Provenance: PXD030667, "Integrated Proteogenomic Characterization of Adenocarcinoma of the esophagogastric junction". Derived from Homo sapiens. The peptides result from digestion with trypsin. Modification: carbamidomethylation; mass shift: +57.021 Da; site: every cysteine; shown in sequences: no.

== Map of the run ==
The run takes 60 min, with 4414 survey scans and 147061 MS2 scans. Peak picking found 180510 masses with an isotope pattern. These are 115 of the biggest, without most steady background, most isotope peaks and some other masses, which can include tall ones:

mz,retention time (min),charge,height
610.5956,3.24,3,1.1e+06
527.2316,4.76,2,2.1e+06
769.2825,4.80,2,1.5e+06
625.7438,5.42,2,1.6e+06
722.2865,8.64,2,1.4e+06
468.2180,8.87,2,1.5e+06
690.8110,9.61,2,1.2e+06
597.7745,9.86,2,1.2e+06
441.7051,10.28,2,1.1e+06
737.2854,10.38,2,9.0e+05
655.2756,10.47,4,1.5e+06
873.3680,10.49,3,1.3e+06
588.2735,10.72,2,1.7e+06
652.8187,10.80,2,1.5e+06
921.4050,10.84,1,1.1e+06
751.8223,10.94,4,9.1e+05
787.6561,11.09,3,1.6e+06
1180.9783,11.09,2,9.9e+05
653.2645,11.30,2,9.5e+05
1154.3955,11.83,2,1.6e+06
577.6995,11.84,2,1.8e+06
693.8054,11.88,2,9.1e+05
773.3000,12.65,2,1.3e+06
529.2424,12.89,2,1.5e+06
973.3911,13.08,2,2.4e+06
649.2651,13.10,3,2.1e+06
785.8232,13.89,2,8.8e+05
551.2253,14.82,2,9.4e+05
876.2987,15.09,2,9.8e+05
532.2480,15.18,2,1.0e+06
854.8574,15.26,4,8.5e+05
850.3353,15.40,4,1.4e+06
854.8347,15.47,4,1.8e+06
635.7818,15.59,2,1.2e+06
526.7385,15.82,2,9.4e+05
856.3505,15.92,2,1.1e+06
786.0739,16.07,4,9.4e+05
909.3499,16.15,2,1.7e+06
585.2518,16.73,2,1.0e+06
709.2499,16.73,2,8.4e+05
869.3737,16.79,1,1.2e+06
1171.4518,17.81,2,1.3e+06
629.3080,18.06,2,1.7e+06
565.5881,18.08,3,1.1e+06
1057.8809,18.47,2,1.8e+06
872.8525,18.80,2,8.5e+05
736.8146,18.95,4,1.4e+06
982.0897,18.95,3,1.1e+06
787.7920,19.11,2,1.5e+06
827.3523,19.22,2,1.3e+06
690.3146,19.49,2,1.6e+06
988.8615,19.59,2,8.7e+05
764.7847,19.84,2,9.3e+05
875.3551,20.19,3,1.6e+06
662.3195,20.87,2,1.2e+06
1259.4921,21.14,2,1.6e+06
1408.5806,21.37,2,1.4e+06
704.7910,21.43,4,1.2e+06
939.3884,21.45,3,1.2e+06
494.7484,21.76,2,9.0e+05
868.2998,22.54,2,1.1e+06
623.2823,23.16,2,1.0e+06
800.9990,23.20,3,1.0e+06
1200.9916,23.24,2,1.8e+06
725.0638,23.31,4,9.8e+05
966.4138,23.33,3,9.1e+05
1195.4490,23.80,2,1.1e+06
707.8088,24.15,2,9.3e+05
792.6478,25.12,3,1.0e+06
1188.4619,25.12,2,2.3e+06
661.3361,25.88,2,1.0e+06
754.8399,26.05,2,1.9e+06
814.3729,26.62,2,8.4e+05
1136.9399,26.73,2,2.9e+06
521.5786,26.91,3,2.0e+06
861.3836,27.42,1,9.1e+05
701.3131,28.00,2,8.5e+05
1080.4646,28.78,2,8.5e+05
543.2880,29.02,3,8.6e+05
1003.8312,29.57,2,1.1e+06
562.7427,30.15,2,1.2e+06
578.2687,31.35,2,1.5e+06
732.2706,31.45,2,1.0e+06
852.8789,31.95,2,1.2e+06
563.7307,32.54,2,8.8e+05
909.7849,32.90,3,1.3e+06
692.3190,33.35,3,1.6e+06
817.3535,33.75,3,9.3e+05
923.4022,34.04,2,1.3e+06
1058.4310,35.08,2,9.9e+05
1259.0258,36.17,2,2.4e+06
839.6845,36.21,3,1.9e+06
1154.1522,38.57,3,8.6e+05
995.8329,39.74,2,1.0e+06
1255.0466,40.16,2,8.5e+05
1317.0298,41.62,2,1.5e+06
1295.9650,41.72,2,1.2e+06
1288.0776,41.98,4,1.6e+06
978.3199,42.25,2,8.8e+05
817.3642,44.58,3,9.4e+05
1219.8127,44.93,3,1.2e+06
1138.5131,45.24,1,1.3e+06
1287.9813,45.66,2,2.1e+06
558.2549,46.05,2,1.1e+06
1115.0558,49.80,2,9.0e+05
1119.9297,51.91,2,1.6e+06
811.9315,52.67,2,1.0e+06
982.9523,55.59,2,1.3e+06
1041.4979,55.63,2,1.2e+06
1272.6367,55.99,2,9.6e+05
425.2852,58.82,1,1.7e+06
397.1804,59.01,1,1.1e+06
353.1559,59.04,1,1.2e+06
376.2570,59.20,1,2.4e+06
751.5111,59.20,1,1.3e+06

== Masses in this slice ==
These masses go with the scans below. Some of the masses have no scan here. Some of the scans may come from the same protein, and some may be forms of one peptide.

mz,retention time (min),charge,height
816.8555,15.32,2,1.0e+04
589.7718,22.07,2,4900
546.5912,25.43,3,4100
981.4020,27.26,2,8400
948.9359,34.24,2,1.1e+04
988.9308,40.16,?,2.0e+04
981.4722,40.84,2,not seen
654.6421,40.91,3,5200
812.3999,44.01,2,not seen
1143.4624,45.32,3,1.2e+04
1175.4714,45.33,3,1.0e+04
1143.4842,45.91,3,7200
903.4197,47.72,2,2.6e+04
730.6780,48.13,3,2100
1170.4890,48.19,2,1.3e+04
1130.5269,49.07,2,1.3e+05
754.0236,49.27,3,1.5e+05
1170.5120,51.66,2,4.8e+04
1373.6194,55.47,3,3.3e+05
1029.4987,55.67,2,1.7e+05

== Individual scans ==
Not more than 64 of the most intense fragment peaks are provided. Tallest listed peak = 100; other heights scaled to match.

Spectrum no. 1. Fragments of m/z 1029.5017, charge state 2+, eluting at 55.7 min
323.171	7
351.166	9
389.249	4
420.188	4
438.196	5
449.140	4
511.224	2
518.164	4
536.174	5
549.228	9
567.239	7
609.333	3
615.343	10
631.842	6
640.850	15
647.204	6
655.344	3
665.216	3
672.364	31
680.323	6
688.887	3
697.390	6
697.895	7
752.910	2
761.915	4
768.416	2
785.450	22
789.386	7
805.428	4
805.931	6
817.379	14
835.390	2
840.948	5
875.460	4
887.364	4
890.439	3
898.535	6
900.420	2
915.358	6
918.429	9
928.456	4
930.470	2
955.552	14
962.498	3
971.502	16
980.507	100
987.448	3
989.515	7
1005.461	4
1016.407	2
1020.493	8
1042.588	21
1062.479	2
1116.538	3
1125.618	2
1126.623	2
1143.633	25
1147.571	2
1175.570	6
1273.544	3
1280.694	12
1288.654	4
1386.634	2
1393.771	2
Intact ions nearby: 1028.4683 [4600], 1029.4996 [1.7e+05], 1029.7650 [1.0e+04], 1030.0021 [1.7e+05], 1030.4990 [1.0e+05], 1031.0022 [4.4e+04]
Match: [-17.0265]-QVS[+79.9663]ASELHTSGILGPETLR
Probability: 0.99
From: Epiplakin (EPPK1, P58107)
Fragment annotation: 351.166 = b4-98, 389.249 = y3, 438.196 = b5-98, 449.140 = b4, 518.164 = b5-18, 536.174 = b5, 567.239 = b6-98, 615.343 = y5, 631.842 = y12-18^2, 640.850 = y12^2, 647.204 = b6-18, 655.344 = y6-17, 665.216 = b6, 672.364 = y6, 680.323 = b7-98, 697.390 = y13^2, 697.895 = y13^2 13C, 752.910 = y14-18^2, 761.915 = y14^2, 768.416 = y7-17, 785.450 = y7, 805.428 = y15^2, 805.931 = y15^2 13C, 817.379 = b8-98, 840.948 = y16^2, 875.460 = y17-98^2, 887.364 = a8, 898.535 = y8, 915.358 = b8, 918.429 = b9-98, 955.552 = y9, 980.507 = precursor-98^2, 1005.461 = b10-98, 1016.407 = b9, 1020.493 = precursor-18^2, 1042.588 = y10, 1062.479 = b11-98, 1125.618 = y11-18, 1126.623 = y11-18 13C, 1143.633 = y11, 1175.570 = b12-98, 1273.544 = b12, 1280.694 = y12, 1288.654 = b13-98, 1386.634 = b13, 1393.771 = y13

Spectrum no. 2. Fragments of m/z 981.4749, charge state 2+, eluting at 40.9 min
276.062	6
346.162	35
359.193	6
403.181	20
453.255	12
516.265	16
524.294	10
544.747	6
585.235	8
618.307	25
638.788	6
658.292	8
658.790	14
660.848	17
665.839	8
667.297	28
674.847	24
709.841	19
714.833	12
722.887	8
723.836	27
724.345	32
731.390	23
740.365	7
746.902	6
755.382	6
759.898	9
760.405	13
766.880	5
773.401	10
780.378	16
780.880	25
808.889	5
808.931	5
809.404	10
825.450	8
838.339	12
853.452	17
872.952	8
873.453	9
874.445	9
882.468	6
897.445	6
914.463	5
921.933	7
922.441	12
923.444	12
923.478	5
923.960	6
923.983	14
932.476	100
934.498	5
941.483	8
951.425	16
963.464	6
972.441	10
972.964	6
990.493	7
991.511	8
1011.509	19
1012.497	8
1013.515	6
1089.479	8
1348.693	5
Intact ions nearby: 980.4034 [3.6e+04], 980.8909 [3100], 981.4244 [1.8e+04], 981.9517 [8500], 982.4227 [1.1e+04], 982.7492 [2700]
Match: RQVS[+79.9663]ASELHTSGILGPET
Probability: 0.90
Lower-ranked matches: RQVSAS[+79.9663]ELHTSGILGPET, 0.10
Positional isomers that this scan does not fully resolve.
From: Epiplakin (EPPK1, P58107)
Fragment annotation (first sequence): 346.162 = y3, 359.193 = int(TSGI), 403.181 = y4, 453.255 = b4-98, 516.265 = y5, 524.294 = b5-98, 544.747 = b9^2, 618.307 = b12-98^2, 638.788 = b11^2, 658.292 = b12-18^2, 658.790 = b12-17^2, 667.297 = b12^2, 674.847 = b13-98^2, 714.833 = b13-18^2, 723.836 = b13^2, 731.390 = b14-98^2, 740.365 = b7-98, 755.382 = y8-18, 759.898 = b15-98^2, 760.405 = b15-98^2 13C, 773.401 = y8, 780.378 = b14^2, 780.880 = b14^2 13C, 808.889 = b15^2, 838.339 = b7, 853.452 = b8-98, 872.952 = b17-98^2, 873.453 = b17-98^2 13C, 874.445 = y9, 921.933 = b17^2, 922.441 = b17^2 13C, 932.476 = precursor-98^2, 951.425 = b8, 972.964 = precursor-17^2, 1011.509 = y10, 1348.693 = b13-98

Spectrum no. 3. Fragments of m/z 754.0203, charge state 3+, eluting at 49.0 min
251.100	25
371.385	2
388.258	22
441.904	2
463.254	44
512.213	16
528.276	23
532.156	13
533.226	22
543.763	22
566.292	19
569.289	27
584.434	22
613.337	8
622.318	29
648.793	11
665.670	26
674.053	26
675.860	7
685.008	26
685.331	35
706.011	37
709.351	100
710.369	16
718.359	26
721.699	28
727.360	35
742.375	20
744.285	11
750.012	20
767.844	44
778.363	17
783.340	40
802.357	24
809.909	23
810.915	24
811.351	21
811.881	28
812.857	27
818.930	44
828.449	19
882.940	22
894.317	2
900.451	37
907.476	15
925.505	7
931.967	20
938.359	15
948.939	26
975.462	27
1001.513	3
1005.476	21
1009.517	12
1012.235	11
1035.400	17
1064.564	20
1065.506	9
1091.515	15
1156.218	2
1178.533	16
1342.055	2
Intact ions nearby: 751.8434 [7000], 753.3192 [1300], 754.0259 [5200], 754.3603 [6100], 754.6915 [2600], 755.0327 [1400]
Match: SYLYLSPSGNSS[+79.9663]PPGSPTLQK
Probability: 0.60
Lower-ranked matches: SYLYLSPSGNSSPPGS[+79.9663]PTLQK, 0.25
Positional isomers that this scan does not fully resolve.
From: Tumor protein D52 (TPD52, P55327)
Fragment annotation (first sequence): 251.100 = b2, 388.258 = y3, 622.318 = b5-18, 709.351 = b6-18, 718.359 = y15-98^2, 727.360 = b6, 802.357 = y16-17^2, 907.476 = y9-17, 948.939 = y18^2, 1005.476 = y19^2, 1091.515 = y10, 1178.533 = y11

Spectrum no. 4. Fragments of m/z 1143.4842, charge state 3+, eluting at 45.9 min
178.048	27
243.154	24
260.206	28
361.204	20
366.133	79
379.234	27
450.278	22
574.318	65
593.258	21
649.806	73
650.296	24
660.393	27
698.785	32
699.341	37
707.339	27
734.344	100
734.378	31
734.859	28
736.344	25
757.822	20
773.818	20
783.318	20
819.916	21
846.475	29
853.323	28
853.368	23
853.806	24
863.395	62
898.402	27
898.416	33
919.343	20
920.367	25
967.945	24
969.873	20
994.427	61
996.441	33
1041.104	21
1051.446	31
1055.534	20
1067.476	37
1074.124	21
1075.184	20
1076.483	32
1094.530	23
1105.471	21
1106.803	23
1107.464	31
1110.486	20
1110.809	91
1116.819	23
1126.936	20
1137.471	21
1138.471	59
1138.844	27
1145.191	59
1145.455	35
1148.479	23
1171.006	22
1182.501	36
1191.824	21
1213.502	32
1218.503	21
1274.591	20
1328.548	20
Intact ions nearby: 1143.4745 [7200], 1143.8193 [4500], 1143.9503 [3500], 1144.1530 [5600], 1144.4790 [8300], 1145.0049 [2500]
Match: LPPAAPIADSENNNSTMAS[+79.9663]ASEGEMECGQELK
Probability: 0.55
Lower-ranked matches: LPPAAPIADSENNNSTMASAS[+79.9663]EGEMECGQELK, 0.25
Positional isomers that this scan does not fully resolve.
From: E3 ubiquitin-protein ligase RNF213 (RNF213, Q63HN8), if the peptide is right
Fragment annotation (first sequence): 379.234 = b4, 450.278 = b5, 574.318 = y5, 698.785 = y12^2, 734.344 = y6, 846.475 = b9, 853.323 = y15^2, 863.395 = y7, 920.367 = y17-98^2, 994.427 = y8, 1105.471 = y9-18, 1110.809 = precursor-98^3, 1126.936 = y20^2, 1137.471 = precursor-18^3

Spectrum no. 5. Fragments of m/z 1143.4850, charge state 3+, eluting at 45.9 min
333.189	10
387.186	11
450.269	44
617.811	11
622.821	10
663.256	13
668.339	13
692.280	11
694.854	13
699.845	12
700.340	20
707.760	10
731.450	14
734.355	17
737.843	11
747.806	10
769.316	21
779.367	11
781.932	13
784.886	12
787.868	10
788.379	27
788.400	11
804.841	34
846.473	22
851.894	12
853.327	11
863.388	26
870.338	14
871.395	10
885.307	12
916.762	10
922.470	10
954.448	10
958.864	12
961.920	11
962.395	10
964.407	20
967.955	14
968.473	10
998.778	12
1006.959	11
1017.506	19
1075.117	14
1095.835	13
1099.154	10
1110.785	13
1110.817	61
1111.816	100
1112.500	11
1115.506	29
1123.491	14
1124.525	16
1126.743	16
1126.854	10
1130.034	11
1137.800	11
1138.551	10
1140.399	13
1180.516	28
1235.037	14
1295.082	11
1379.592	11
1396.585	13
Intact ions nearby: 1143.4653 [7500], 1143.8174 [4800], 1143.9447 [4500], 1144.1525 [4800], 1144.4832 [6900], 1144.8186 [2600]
Match: LPPAAPIADSENNNSTMAS[+79.9663]ASEGEMECGQELK
Probability: 0.70
Lower-ranked matches: LPPAAPIADSENNNS[+79.9663]TMASASEGEMECGQELK, 0.10; LPPAAPIADSENNNST[+79.9663]MASASEGEMECGQELK, 0.05
Positional isomers that this scan does not fully resolve.
From: E3 ubiquitin-protein ligase RNF213 (RNF213, Q63HN8)
Fragment annotation (first sequence): 450.269 = b5, 731.450 = b8, 734.355 = y6, 846.473 = b9, 853.327 = y15^2, 863.388 = y7, 1110.817 = precursor-98^3, 1123.491 = y9, 1137.800 = precursor-17^3, 1180.516 = y10, 1396.585 = y12

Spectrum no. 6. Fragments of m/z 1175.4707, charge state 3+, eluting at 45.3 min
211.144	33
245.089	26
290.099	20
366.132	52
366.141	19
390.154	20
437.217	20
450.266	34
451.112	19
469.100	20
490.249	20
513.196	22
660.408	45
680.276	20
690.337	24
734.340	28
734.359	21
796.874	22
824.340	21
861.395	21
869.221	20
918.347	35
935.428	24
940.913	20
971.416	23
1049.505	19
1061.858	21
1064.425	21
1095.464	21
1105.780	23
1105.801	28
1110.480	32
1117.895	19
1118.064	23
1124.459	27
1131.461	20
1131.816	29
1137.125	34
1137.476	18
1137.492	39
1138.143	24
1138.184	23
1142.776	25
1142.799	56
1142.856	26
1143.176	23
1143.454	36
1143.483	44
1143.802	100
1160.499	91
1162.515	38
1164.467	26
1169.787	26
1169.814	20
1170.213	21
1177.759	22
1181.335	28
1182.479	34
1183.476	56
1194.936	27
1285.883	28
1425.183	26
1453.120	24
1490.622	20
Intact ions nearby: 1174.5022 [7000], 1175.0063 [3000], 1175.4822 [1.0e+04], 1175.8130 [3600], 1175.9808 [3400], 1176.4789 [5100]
Match: LPPAAPIADSENNNSTMAS[+79.9663]AS[+79.9663]EGEM[+15.9949]ECGQELK
Probability: 0.30
Lower-ranked matches: LPPAAPIADSENNNSTM[+15.9949]AS[+79.9663]AS[+79.9663]EGEMECGQELK, 0.10
Positional isomers that this scan does not fully resolve.
From: E3 ubiquitin-protein ligase RNF213 (RNF213, Q63HN8), if the peptide is right
Fragment annotation (first sequence): 211.144 = b2, 450.266 = b5, 660.408 = b7, 734.359 = y6, 1117.895 = y19^2, 1142.799 = precursor-98^3, 1169.787 = precursor-17^3

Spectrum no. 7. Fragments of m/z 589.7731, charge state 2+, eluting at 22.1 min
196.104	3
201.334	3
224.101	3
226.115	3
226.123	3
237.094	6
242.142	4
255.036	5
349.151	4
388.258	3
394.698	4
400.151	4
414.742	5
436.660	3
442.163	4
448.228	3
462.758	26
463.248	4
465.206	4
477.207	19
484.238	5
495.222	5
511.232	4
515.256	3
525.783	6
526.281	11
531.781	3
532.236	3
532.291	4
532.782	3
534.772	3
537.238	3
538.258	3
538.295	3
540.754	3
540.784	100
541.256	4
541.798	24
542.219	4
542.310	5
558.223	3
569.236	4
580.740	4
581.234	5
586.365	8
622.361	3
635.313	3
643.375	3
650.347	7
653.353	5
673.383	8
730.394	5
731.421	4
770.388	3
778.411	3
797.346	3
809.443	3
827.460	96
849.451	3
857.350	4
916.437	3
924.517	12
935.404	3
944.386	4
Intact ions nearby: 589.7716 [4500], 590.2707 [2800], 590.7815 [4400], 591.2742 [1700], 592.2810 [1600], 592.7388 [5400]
Match: SS[+79.9663]PPGSPTLQK
Probability: 0.65
Lower-ranked matches: S[+79.9663]SPPGSPTLQK, 0.35
Positional isomers that this scan does not fully resolve.
From: Tumor protein D52 (TPD52, P55327)
Fragment annotation (first sequence): 255.036 = b2, 388.258 = y3, 462.758 = y9^2, 495.222 = b6-98, 540.784 = precursor-98^2, 586.365 = y5, 673.383 = y6, 809.443 = y8-18, 827.460 = y8, 924.517 = y9

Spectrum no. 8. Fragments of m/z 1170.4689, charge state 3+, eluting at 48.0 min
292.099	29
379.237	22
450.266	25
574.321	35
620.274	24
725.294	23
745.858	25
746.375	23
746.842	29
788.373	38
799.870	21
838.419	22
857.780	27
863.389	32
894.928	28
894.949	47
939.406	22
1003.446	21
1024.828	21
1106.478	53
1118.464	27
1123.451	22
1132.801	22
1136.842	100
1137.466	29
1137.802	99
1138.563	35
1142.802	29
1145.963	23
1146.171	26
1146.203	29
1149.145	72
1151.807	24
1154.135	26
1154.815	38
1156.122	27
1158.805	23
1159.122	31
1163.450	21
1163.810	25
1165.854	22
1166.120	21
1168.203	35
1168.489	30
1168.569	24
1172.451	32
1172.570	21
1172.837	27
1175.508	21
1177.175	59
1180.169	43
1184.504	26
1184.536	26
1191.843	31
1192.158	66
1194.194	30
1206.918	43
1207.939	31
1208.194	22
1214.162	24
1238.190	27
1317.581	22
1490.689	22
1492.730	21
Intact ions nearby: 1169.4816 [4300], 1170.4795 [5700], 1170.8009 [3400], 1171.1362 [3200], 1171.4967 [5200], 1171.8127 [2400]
Match: LPPAAPIADSENNNSTMAS[+79.9663]AS[+79.9663]EGEMECGQELK with an M+1 precursor
Probability: 0.25
From: E3 ubiquitin-protein ligase RNF213 (RNF213, Q63HN8), if the peptide is right
Fragment annotation: 379.237 = b4, 450.266 = b5, 574.321 = y5, 725.294 = y13-98^2, 857.780 = y14^2, 863.389 = y7, 1137.466 = precursor-98^3, 1137.802 = precursor-98^3 13C, 1163.450 = y10-17

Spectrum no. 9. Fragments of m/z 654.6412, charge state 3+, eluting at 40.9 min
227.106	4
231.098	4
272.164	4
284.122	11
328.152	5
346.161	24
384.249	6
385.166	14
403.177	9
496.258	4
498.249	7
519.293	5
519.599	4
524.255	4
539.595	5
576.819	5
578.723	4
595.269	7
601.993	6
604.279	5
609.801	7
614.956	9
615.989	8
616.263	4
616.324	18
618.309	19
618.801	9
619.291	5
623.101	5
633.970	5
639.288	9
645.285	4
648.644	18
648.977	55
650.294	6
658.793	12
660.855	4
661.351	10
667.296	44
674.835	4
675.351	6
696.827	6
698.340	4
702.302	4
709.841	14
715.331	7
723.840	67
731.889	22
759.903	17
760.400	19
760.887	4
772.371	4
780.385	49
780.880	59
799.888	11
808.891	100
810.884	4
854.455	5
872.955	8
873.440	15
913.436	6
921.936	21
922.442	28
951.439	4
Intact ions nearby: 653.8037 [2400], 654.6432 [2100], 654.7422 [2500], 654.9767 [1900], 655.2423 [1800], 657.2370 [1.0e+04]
Same neutral mass as scan 2, at another charge and at about the same time. A modification may sit on another residue here, which would move the fragments between the two sites. Recurring here: that scan's b8, b12^2, b13^2, b14^2, b15^2, b17^2, y3 and y4.
Match: RQVSAS[+79.9663]ELHTSGILGPET
Probability: 0.60
Lower-ranked matches: RQVS[+79.9663]ASELHTSGILGPET, 0.30
Positional isomers that this scan does not fully resolve.
From: Epiplakin (EPPK1, P58107)
Fragment annotation (first sequence): 231.098 = y2-18, 284.122 = int(GPE), 328.152 = y3-18, 346.161 = y3, 385.166 = y4-18, 403.177 = y4, 498.249 = y5-18, 595.269 = b10^2, 618.309 = b12-98^2, 648.644 = precursor-18^3, 648.977 = precursor-17^3, 658.793 = b12-17^2, 667.296 = b12^2, 715.331 = b13-17^2, 723.840 = b13^2, 759.903 = b15-98^2, 760.400 = b15-98^2 13C, 780.385 = b14^2, 780.880 = b14^2 13C, 799.888 = b15-18^2, 808.891 = b15^2, 872.955 = b17-98^2, 913.436 = b17-17^2, 921.936 = b17^2, 922.442 = b17^2 13C, 951.439 = b8

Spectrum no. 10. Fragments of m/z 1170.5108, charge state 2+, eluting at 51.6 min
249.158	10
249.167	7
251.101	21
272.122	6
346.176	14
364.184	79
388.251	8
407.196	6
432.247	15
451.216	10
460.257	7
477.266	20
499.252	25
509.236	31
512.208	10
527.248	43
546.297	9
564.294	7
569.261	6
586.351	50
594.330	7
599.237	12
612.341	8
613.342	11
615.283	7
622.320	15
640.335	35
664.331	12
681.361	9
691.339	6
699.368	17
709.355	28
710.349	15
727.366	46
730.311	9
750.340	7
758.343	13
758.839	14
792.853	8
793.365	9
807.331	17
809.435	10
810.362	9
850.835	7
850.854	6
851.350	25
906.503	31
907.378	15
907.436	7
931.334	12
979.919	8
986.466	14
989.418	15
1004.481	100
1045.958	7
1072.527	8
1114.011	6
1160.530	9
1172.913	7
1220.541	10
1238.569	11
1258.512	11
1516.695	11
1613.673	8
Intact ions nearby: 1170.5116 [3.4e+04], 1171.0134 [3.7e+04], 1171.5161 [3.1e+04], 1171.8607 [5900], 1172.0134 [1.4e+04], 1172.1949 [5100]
Match: SYLYLSPSGNSS[+79.9663]PPGS[+79.9663]PTLQK
Probability: 0.70
Lower-ranked matches: SYLYLSPSGNS[+79.9663]SPPGS[+79.9663]PTLQK, 0.25
Positional isomers that this scan does not fully resolve.
From: Tumor protein D52 (TPD52, P55327)
Fragment annotation (first sequence): 251.101 = b2, 272.122 = int(SPS), 346.176 = b3-18, 364.184 = b3, 388.251 = y3, 477.266 = int(LYLS), 499.252 = a4, 509.236 = b4-18, 527.248 = b4, 586.351 = y5, 612.341 = a5, 622.320 = b5-18, 640.335 = b5, 699.368 = a6, 709.355 = b6-18, 727.366 = b6, 758.343 = y15-98^2, 758.839 = y15-98^2 13C, 807.331 = y15^2, 810.362 = y7, 850.854 = y16^2, 906.503 = y9-98, 907.378 = y17^2, 907.436 = y8, 979.919 = y18-18^2, 986.466 = y9-18, 1004.481 = y9, 1160.530 = y11-98, 1238.569 = b12-98, 1258.512 = y11, 1613.673 = y15

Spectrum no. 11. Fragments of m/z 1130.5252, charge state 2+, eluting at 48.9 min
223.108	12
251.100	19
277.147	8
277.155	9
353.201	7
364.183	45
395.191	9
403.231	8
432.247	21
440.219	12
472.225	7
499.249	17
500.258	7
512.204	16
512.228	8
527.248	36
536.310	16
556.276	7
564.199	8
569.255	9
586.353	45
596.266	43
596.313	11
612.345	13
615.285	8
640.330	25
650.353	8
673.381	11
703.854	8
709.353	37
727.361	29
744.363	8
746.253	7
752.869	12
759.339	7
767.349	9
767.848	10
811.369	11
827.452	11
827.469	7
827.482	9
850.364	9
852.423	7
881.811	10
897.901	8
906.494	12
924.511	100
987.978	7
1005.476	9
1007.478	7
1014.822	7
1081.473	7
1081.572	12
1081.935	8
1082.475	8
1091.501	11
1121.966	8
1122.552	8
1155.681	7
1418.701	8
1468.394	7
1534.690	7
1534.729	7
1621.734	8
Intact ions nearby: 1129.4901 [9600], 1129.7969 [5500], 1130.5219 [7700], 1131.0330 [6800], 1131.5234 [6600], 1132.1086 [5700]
Match: SYLYLSPSGNSS[+79.9663]PPGSPTLQK
Probability: 0.95
From: Tumor protein D52 (TPD52, P55327)
Fragment annotation: 223.108 = a2, 251.100 = b2, 277.155 = int(YL), 364.183 = b3, 499.249 = a4, 527.248 = b4, 586.353 = y5, 640.330 = b5, 673.381 = y6, 709.353 = b6-18, 727.361 = b6, 767.349 = y15^2, 767.848 = y15^2 13C, 827.469 = y8, 906.494 = y9-18, 924.511 = y9, 1005.476 = y19^2, 1091.501 = y10

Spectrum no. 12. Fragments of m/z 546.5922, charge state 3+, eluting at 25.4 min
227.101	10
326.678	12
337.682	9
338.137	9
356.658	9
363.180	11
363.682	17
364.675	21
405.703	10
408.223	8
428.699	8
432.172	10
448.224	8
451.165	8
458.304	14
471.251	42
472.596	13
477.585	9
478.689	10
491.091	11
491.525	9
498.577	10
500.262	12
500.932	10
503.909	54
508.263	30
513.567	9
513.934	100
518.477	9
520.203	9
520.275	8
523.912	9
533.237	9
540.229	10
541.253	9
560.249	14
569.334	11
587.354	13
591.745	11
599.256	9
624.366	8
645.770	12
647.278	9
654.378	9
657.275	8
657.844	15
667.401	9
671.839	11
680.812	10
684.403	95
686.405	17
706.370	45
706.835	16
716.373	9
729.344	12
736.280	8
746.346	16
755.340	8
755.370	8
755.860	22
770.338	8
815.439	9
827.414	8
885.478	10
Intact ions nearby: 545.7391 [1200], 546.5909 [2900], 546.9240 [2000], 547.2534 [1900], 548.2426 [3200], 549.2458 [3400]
Match: GAPHRHS[+79.9663]MPELGLR
Probability: 0.99
From: Prickle planar cell polarity protein 3 (PRICKLE3, O43900)
Fragment annotation: 363.180 = b4, 408.223 = y7^2, 428.699 = b8-98^2, 458.304 = y4, 503.909 = y12^3, 513.934 = precursor-98^3, 560.249 = y9^2, 569.334 = y5-18, 587.354 = y5, 647.278 = b11^2, 657.844 = y11-98^2, 684.403 = y6, 706.370 = y12-98^2, 706.835 = y11^2, 746.346 = y12-18^2, 755.370 = y12^2, 815.439 = y7

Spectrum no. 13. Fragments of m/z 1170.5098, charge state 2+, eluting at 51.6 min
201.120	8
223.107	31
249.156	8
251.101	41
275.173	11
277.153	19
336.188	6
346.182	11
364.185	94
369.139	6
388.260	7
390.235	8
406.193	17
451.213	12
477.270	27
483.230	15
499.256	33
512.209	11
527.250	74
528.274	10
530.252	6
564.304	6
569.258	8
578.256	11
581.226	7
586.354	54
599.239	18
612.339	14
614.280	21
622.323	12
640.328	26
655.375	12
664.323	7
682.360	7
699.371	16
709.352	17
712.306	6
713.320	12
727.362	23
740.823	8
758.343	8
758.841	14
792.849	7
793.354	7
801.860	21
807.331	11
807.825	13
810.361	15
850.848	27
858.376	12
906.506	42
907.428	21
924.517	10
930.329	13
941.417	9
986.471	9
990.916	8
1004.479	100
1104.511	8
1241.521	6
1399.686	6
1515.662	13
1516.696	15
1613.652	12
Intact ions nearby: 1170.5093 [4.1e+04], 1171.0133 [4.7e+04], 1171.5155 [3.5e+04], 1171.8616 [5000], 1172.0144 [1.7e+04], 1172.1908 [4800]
Compared with scan 11, this peptide measures about 79.97 Da heavier. Recurring here: scan 11's b2, b3, b4, b5, b6 and y5. Shifted by that mass, divided by the ion's charge: that scan's y8 to 907.428, y9 to 1004.479, y15^2 to 807.331.
Match: SYLYLSPSGNSS[+79.9663]PPGS[+79.9663]PTLQK
Probability: 0.70
Lower-ranked matches: SYLYLSPS[+79.9663]GNSSPPGS[+79.9663]PTLQK, 0.15; SYLYLSPSGNS[+79.9663]SPPGS[+79.9663]PTLQK, 0.10
Positional isomers that this scan does not fully resolve.
From: Tumor protein D52 (TPD52, P55327)
Fragment annotation (first sequence): 201.120 = int(LS), 223.107 = a2, 251.101 = b2, 275.173 = y2, 277.153 = int(YL), 336.188 = a3, 364.185 = b3, 388.260 = y3, 390.235 = int(LYL), 477.270 = int(LYLS), 499.256 = a4, 527.250 = b4, 586.354 = y5, 612.339 = a5, 622.323 = b5-18, 640.328 = b5, 655.375 = y6-98, 699.371 = a6, 709.352 = b6-18, 727.362 = b6, 758.343 = y15-98^2, 793.354 = y7-17, 801.860 = y16-98^2, 807.331 = y15^2, 850.848 = y16^2, 906.506 = y9-98, 907.428 = y8, 986.471 = y9-18, 1004.479 = y9, 1515.662 = y15-98, 1613.652 = y15

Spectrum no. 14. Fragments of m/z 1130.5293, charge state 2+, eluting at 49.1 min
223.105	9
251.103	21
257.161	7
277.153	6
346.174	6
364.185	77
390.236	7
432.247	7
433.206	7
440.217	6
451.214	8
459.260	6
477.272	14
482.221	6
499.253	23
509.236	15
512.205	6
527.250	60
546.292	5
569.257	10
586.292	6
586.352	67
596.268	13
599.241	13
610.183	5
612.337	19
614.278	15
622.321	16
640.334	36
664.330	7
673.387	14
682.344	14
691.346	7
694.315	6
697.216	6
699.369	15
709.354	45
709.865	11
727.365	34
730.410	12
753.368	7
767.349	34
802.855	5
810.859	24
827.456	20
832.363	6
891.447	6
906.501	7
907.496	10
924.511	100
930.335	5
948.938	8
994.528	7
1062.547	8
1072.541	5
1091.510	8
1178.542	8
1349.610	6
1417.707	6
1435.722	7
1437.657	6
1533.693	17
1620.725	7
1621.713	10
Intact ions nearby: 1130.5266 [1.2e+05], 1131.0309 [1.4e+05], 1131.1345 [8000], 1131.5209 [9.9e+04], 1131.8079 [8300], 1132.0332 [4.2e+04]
The same precursor as scan 11 and at about the same time. Shared peaks include that scan's b5, b6, y5, y6, y8, y9, y10 and y15^2.
Match: SYLYLSPSGNSS[+79.9663]PPGSPTLQK
Probability: 0.98
From: Tumor protein D52 (TPD52, P55327)
Fragment annotation: 223.105 = a2, 251.103 = b2, 257.161 = y2-18, 277.153 = int(YL), 346.174 = b3-18, 364.185 = b3, 390.236 = int(LYL), 440.217 = int(YLY), 477.272 = int(LYLS), 499.253 = a4, 509.236 = b4-18, 527.250 = b4, 586.352 = y5, 610.183 = int(PSGNSS[+79.9663]), 612.337 = a5, 622.321 = b5-18, 640.334 = b5, 673.387 = y6, 699.369 = a6, 709.354 = b6-18, 727.365 = b6, 730.410 = y7, 767.349 = y15^2, 810.859 = y16^2, 827.456 = y8, 906.501 = y9-18, 907.496 = y9-17, 924.511 = y9, 948.938 = y18^2, 1091.510 = y10, 1178.542 = y11, 1349.610 = y13, 1435.722 = y15-98, 1533.693 = y15, 1620.725 = y16

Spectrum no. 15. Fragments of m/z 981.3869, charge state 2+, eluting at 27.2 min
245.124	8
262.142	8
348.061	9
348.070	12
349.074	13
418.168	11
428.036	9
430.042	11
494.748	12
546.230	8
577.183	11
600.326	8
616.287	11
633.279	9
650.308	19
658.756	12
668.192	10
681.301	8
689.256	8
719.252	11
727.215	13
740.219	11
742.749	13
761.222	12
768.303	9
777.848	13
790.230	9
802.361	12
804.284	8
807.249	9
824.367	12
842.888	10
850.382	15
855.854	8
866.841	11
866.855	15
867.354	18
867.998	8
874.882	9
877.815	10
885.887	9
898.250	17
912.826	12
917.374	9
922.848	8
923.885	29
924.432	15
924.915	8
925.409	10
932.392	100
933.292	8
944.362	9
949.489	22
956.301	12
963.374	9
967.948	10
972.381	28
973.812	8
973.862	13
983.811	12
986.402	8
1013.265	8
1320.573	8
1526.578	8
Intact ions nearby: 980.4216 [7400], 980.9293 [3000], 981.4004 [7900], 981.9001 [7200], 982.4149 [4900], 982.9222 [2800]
Match: GGDRDS[+79.9663]DDDSVLEATSSR
Probability: 0.90
From: Fibrosin-1-like protein (FBRSL1, Q9HCM7)
Fragment annotation: 245.124 = y2-17, 633.279 = y6-17, 650.308 = y6, 668.192 = b6, 866.855 = y15^2, 867.354 = y15^2 13C, 898.250 = b8, 932.392 = precursor-98^2, 944.362 = y17-17^2, 949.489 = y9, 972.381 = precursor-18^2, 1013.265 = b9

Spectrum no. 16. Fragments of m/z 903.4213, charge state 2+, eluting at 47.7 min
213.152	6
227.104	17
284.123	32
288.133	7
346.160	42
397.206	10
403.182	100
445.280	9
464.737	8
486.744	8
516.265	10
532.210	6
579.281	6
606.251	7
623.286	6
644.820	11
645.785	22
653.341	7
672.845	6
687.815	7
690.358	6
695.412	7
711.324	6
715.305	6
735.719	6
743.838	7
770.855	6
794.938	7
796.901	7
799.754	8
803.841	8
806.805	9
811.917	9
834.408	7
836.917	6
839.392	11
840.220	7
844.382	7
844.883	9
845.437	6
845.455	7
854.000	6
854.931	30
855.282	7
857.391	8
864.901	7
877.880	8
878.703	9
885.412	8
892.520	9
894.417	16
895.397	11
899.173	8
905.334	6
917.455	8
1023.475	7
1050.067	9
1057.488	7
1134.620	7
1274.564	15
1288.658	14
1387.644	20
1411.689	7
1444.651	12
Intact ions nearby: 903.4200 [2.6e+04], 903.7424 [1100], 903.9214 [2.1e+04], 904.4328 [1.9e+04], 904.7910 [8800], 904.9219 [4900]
Match: QVSAS[+79.9663]ELHTSGILGPET
Probability: 0.15
Lower-ranked matches: QVS[+79.9663]ASELHTSGILGPET, 0.10; QVSASELHTS[+79.9663]GILGPET, 0.05
Positional isomers that this scan does not fully resolve.
From: Epiplakin (EPPK1, P58107), if the peptide is right
Fragment annotation (first sequence): 284.123 = int(GPE), 346.160 = y3, 397.206 = int(LGPE), 403.182 = y4, 516.265 = y5, 645.785 = b12^2, 653.341 = b13-98^2, 770.855 = b15-17^2, 834.408 = b8-98, 839.392 = y16^2, 894.417 = precursor-18^2

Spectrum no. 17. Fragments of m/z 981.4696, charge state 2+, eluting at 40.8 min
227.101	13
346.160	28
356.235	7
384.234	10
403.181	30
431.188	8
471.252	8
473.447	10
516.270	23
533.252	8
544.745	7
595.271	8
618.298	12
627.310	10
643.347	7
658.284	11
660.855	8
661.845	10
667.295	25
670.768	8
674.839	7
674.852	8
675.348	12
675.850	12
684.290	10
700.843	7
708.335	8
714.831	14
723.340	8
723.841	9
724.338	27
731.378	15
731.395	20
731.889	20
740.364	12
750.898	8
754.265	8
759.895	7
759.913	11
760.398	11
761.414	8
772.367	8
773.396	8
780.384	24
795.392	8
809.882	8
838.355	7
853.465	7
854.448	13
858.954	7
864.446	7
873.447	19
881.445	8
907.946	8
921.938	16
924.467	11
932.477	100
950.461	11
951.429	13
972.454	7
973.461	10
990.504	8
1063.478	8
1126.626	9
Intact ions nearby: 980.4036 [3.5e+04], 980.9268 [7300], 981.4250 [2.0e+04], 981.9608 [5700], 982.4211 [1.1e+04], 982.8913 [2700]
The same precursor as scan 2 and at about the same time. The peaks in common include scan 2's b12^2, b13^2, b14^2, b17^2, y3, y4, y5 and y8.
Match: RQVS[+79.9663]ASELHTSGILGPET
Probability: 0.55
Lower-ranked matches: RQVSAS[+79.9663]ELHTSGILGPET, 0.40
Positional isomers that this scan does not fully resolve.
From: Epiplakin (EPPK1, P58107)
Fragment annotation (first sequence): 227.101 = int(PE), 346.160 = y3, 356.235 = a3, 384.234 = b3, 403.181 = y4, 516.270 = y5, 544.745 = b9^2, 595.271 = b10^2, 658.284 = b12-18^2, 667.295 = b12^2, 674.852 = b13-98^2, 675.348 = b13-98^2 13C, 675.850 = b13-98^2 13C2, 714.831 = b13-18^2, 723.841 = b13^2, 731.395 = b14-98^2, 740.364 = b7-98, 759.913 = b15-98^2, 773.396 = y8, 780.384 = b14^2, 838.355 = b7, 921.938 = b17^2, 932.477 = precursor-98^2, 951.429 = b8, 972.454 = precursor-18^2, 990.504 = b9-98

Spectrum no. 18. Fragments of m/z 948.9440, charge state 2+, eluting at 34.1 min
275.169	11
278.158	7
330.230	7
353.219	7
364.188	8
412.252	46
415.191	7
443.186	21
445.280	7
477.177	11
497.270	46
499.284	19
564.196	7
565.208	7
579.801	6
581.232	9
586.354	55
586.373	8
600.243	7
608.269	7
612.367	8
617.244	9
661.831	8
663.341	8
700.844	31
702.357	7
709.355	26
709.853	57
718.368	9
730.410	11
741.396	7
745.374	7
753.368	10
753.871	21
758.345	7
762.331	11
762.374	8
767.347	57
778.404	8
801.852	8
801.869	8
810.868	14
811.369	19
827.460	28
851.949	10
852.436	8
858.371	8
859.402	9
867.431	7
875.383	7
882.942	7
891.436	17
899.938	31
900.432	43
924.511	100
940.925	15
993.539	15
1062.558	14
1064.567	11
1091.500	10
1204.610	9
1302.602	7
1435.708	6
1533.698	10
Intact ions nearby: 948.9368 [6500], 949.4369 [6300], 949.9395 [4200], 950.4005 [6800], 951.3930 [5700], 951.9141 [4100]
Compared with scan 11, this peptide measures about 363.16 Da lighter. Shared peaks include that scan's y5, y8, y9, y10 and y15^2. Shifted by that mass: scan 11's b6 to 364.188 (b3 here).
Match: YLSPSGNSS[+79.9663]PPGSPTLQK
Probability: 0.85
From: Tumor protein D52 (TPD52, P55327)
Fragment annotation: 275.169 = y2, 364.188 = b3, 443.186 = int(PSGNS), 497.270 = y10-98^2, 586.354 = y5, 718.368 = y15-98^2, 730.410 = y7, 758.345 = y15-18^2, 767.347 = y15^2, 801.869 = y16-18^2, 810.868 = y16^2, 811.369 = y16^2 13C, 827.460 = y8, 875.383 = b9-98, 899.938 = precursor-98^2, 924.511 = y9, 993.539 = y10-98, 1091.500 = y10, 1435.708 = y15-98, 1533.698 = y15

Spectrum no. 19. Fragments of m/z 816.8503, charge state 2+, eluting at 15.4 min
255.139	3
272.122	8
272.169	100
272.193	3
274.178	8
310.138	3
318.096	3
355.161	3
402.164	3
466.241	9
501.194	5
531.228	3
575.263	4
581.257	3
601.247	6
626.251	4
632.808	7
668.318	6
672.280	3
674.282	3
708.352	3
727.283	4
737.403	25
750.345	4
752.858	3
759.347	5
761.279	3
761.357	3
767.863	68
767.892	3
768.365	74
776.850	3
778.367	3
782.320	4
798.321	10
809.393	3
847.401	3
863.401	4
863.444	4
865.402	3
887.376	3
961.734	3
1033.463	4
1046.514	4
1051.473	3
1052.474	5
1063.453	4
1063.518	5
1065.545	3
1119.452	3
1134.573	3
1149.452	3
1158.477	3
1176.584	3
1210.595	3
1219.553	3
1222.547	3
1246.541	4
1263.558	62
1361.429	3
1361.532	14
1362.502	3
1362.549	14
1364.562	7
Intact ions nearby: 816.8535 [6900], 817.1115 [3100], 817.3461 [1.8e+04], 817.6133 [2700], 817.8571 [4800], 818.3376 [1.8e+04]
Match: AEAEAEAGS[+79.9663]PRPDPR
Probability: 0.99
From: Epiplakin (EPPK1, P58107)
Fragment annotation: 272.122 = b3, 272.169 = y2, 310.138 = int(PDP), 466.241 = y4-18, 581.257 = y10^2, 601.247 = b6, 672.280 = b7, 737.403 = y6, 767.863 = precursor-98^2, 768.365 = precursor-98^2 13C, 798.321 = b9-98, 863.444 = y8-98, 887.376 = y7-17, 1051.473 = b11-98, 1063.518 = y10-98, 1134.573 = y11-98, 1149.452 = b11, 1263.558 = b13-98, 1361.532 = b13

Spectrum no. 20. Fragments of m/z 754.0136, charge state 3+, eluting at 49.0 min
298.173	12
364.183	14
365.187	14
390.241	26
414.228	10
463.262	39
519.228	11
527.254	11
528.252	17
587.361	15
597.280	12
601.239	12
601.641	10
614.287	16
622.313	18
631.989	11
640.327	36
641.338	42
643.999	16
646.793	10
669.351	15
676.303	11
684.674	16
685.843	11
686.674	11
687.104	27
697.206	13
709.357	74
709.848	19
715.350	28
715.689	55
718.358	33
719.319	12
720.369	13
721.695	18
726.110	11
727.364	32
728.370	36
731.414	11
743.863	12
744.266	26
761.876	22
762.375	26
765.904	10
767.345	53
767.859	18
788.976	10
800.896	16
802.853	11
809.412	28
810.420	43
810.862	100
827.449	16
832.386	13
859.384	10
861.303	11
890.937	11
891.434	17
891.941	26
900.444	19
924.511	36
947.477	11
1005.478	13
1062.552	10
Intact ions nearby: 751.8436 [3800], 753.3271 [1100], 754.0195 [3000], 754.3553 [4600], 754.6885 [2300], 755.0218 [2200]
Same neutral mass as scan 11, in a different charge state and at about the same time. The peaks in common include that scan's b3, b4, b5, b6, y9, y15^2 and y19^2.
Match: SYLYLSPSGNSS[+79.9663]PPGSPTLQK
Probability: 0.75
Lower-ranked matches: SYLYLSPSGNS[+79.9663]SPPGSPTLQK, 0.15
Positional isomers that this scan does not fully resolve.
From: Tumor protein D52 (TPD52, P55327)
Fragment annotation (first sequence): 298.173 = int(LSP), 364.183 = b3, 414.228 = y8^2, 527.254 = b4, 622.313 = b5-18, 640.327 = b5, 646.793 = y12^2, 709.357 = b6-18, 718.358 = y15-98^2, 727.364 = b6, 761.876 = y16-98^2, 762.375 = y16-98^2 13C, 767.345 = y15^2, 810.420 = y8-17, 810.862 = y16^2, 827.449 = y8, 924.511 = y9, 1005.478 = y19^2

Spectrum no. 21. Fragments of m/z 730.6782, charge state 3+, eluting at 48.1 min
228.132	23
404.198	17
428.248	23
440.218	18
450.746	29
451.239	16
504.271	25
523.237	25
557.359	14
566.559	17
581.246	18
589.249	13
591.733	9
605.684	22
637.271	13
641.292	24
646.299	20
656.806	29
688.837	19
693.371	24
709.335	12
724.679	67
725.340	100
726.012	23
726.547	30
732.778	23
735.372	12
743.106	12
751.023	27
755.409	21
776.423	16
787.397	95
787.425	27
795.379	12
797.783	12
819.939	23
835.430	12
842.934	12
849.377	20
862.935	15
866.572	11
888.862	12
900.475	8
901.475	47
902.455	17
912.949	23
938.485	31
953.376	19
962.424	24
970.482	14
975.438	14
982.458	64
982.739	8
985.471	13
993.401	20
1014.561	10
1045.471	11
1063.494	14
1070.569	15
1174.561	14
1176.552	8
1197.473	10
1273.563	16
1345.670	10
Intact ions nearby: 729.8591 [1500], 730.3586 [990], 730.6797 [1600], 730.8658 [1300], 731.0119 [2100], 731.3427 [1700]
Match: QVS[+79.9663]ASELHTSGILGPETLRD
Probability: 0.30
From: Epiplakin (EPPK1, P58107), if the peptide is right
Fragment annotation: 228.132 = b2, 450.746 = y8^2, 504.271 = y4, 589.249 = b11^2, 637.271 = b12-17^2, 724.679 = precursor-18^3, 787.397 = y7, 862.935 = y16^2, 900.475 = y8, 1070.569 = y10, 1273.563 = b12-17

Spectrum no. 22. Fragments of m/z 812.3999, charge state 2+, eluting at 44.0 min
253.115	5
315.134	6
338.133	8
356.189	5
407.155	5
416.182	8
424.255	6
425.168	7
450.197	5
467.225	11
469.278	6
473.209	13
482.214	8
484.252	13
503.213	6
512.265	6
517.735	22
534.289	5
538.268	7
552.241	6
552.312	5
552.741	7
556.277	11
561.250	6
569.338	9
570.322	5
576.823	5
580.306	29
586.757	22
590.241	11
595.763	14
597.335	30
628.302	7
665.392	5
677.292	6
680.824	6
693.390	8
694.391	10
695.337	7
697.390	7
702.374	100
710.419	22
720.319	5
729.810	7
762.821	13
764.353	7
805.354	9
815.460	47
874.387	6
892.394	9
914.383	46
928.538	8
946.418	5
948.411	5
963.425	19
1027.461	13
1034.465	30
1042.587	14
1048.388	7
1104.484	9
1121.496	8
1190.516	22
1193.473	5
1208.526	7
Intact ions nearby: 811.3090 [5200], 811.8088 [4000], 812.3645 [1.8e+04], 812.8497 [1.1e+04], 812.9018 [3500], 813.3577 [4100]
Match: no reliable match

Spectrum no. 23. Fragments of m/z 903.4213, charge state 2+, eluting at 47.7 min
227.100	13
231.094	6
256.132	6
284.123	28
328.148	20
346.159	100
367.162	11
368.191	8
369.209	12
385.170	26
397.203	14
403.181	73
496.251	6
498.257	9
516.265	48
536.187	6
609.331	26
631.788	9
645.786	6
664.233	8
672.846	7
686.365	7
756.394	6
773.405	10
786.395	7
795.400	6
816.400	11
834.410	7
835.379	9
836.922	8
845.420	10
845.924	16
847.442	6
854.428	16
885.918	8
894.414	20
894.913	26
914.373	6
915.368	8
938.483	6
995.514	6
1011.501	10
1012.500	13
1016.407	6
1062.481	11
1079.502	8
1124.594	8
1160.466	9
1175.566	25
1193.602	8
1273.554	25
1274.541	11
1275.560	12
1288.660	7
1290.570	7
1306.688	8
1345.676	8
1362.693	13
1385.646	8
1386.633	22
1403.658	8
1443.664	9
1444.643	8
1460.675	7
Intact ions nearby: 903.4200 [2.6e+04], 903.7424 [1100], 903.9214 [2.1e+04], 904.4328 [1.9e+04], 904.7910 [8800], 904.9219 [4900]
Against scan 2, the neutral mass is about 156.11 Da lighter. Shared peaks include scan 2's y3, y4, y5, y8 and y10. Shifted by that mass, divided by the ion's charge: scan 2's b13^2 to 645.786 (b12^2 here).
Match: QVSAS[+79.9663]ELHTSGILGPET
Probability: 0.60
Lower-ranked matches: QVS[+79.9663]ASELHTSGILGPET, 0.35
Positional isomers that this scan does not fully resolve.
From: Epiplakin (EPPK1, P58107)
Fragment annotation (first sequence): 227.100 = int(PE), 231.094 = y2-18, 284.123 = int(GPE), 328.148 = y3-18, 346.159 = y3, 368.191 = b4-18, 385.170 = y4-18, 403.181 = y4, 498.257 = y5-18, 516.265 = y5, 645.786 = b12^2, 664.233 = b6-18, 686.365 = y7, 773.405 = y8, 834.410 = b8-98, 835.379 = b16-17^2, 854.428 = precursor-98^2, 894.414 = precursor-18^2, 894.913 = precursor-17^2, 914.373 = b8-18, 915.368 = b8-17, 1011.501 = y10, 1016.407 = b9-17, 1079.502 = b11-98, 1124.594 = y11, 1160.466 = b11-17, 1273.554 = b12-17, 1290.570 = b12, 1362.693 = b14-98, 1385.646 = b13-18, 1386.633 = b13-17, 1403.658 = b13, 1443.664 = b14-17, 1460.675 = b14

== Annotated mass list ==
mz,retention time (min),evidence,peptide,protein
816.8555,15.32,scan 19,AEAEAEAGS[+79.9663]PRPDPR,EPPK1
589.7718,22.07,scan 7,SS[+79.9663]PPGSPTLQK (site uncertain),TPD52
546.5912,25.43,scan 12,GAPHRHS[+79.9663]MPELGLR,PRICKLE3
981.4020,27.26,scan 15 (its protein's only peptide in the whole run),GGDRDS[+79.9663]DDDSVLEATSSR,FBRSL1 (rests on one peptide)
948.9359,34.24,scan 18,YLSPSGNSS[+79.9663]PPGSPTLQK,TPD52
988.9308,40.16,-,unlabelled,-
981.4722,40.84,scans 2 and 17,RQVS[+79.9663]ASELHTSGILGPET (site uncertain),EPPK1
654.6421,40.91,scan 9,RQVSAS[+79.9663]ELHTSGILGPET (site uncertain),EPPK1
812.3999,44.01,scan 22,unlabelled,-
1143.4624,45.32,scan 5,LPPAAPIADSENNNSTMAS[+79.9663]ASEGEMECGQELK (site uncertain),RNF213
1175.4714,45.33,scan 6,LPPAAPIADSENNNSTMAS[+79.9663]AS[+79.9663]EGEM[+15.9949]ECGQELK (only a guess),"RNF213, if the peptide is right"
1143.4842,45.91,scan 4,LPPAAPIADSENNNSTMAS[+79.9663]ASEGEMECGQELK (uncertain),"RNF213, if the peptide is right"
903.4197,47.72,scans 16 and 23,QVSAS[+79.9663]ELHTSGILGPET (site uncertain),EPPK1
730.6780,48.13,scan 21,QVS[+79.9663]ASELHTSGILGPETLRD (only a guess),"EPPK1, if the peptide is right"
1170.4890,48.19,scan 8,LPPAAPIADSENNNSTMAS[+79.9663]AS[+79.9663]EGEMECGQELK with an M+1 precursor (only a guess),"RNF213, if the peptide is right"
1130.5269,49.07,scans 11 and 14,SYLYLSPSGNSS[+79.9663]PPGSPTLQK,TPD52
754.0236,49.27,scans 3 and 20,SYLYLSPSGNSS[+79.9663]PPGSPTLQK (site uncertain),TPD52
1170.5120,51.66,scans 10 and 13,SYLYLSPSGNSS[+79.9663]PPGS[+79.9663]PTLQK (site uncertain),TPD52
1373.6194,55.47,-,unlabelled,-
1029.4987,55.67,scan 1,[-17.0265]-QVS[+79.9663]ASELHTSGILGPETLR,EPPK1

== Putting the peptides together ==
- Scans 1, 2, 9, 17, 19 and 23: 4 peptides of Epiplakin (EPPK1, P58107). These scans cover residues 2715-2734 and 4637-4651 of its 5088 residues. Scans 16 and 21 may belong here too.
- Scans 3, 7, 10, 11, 13, 14, 18 and 20: 3 peptides of Tumor protein D52 (TPD52, P55327). These scans cover residues 25-45 of its 224 residues.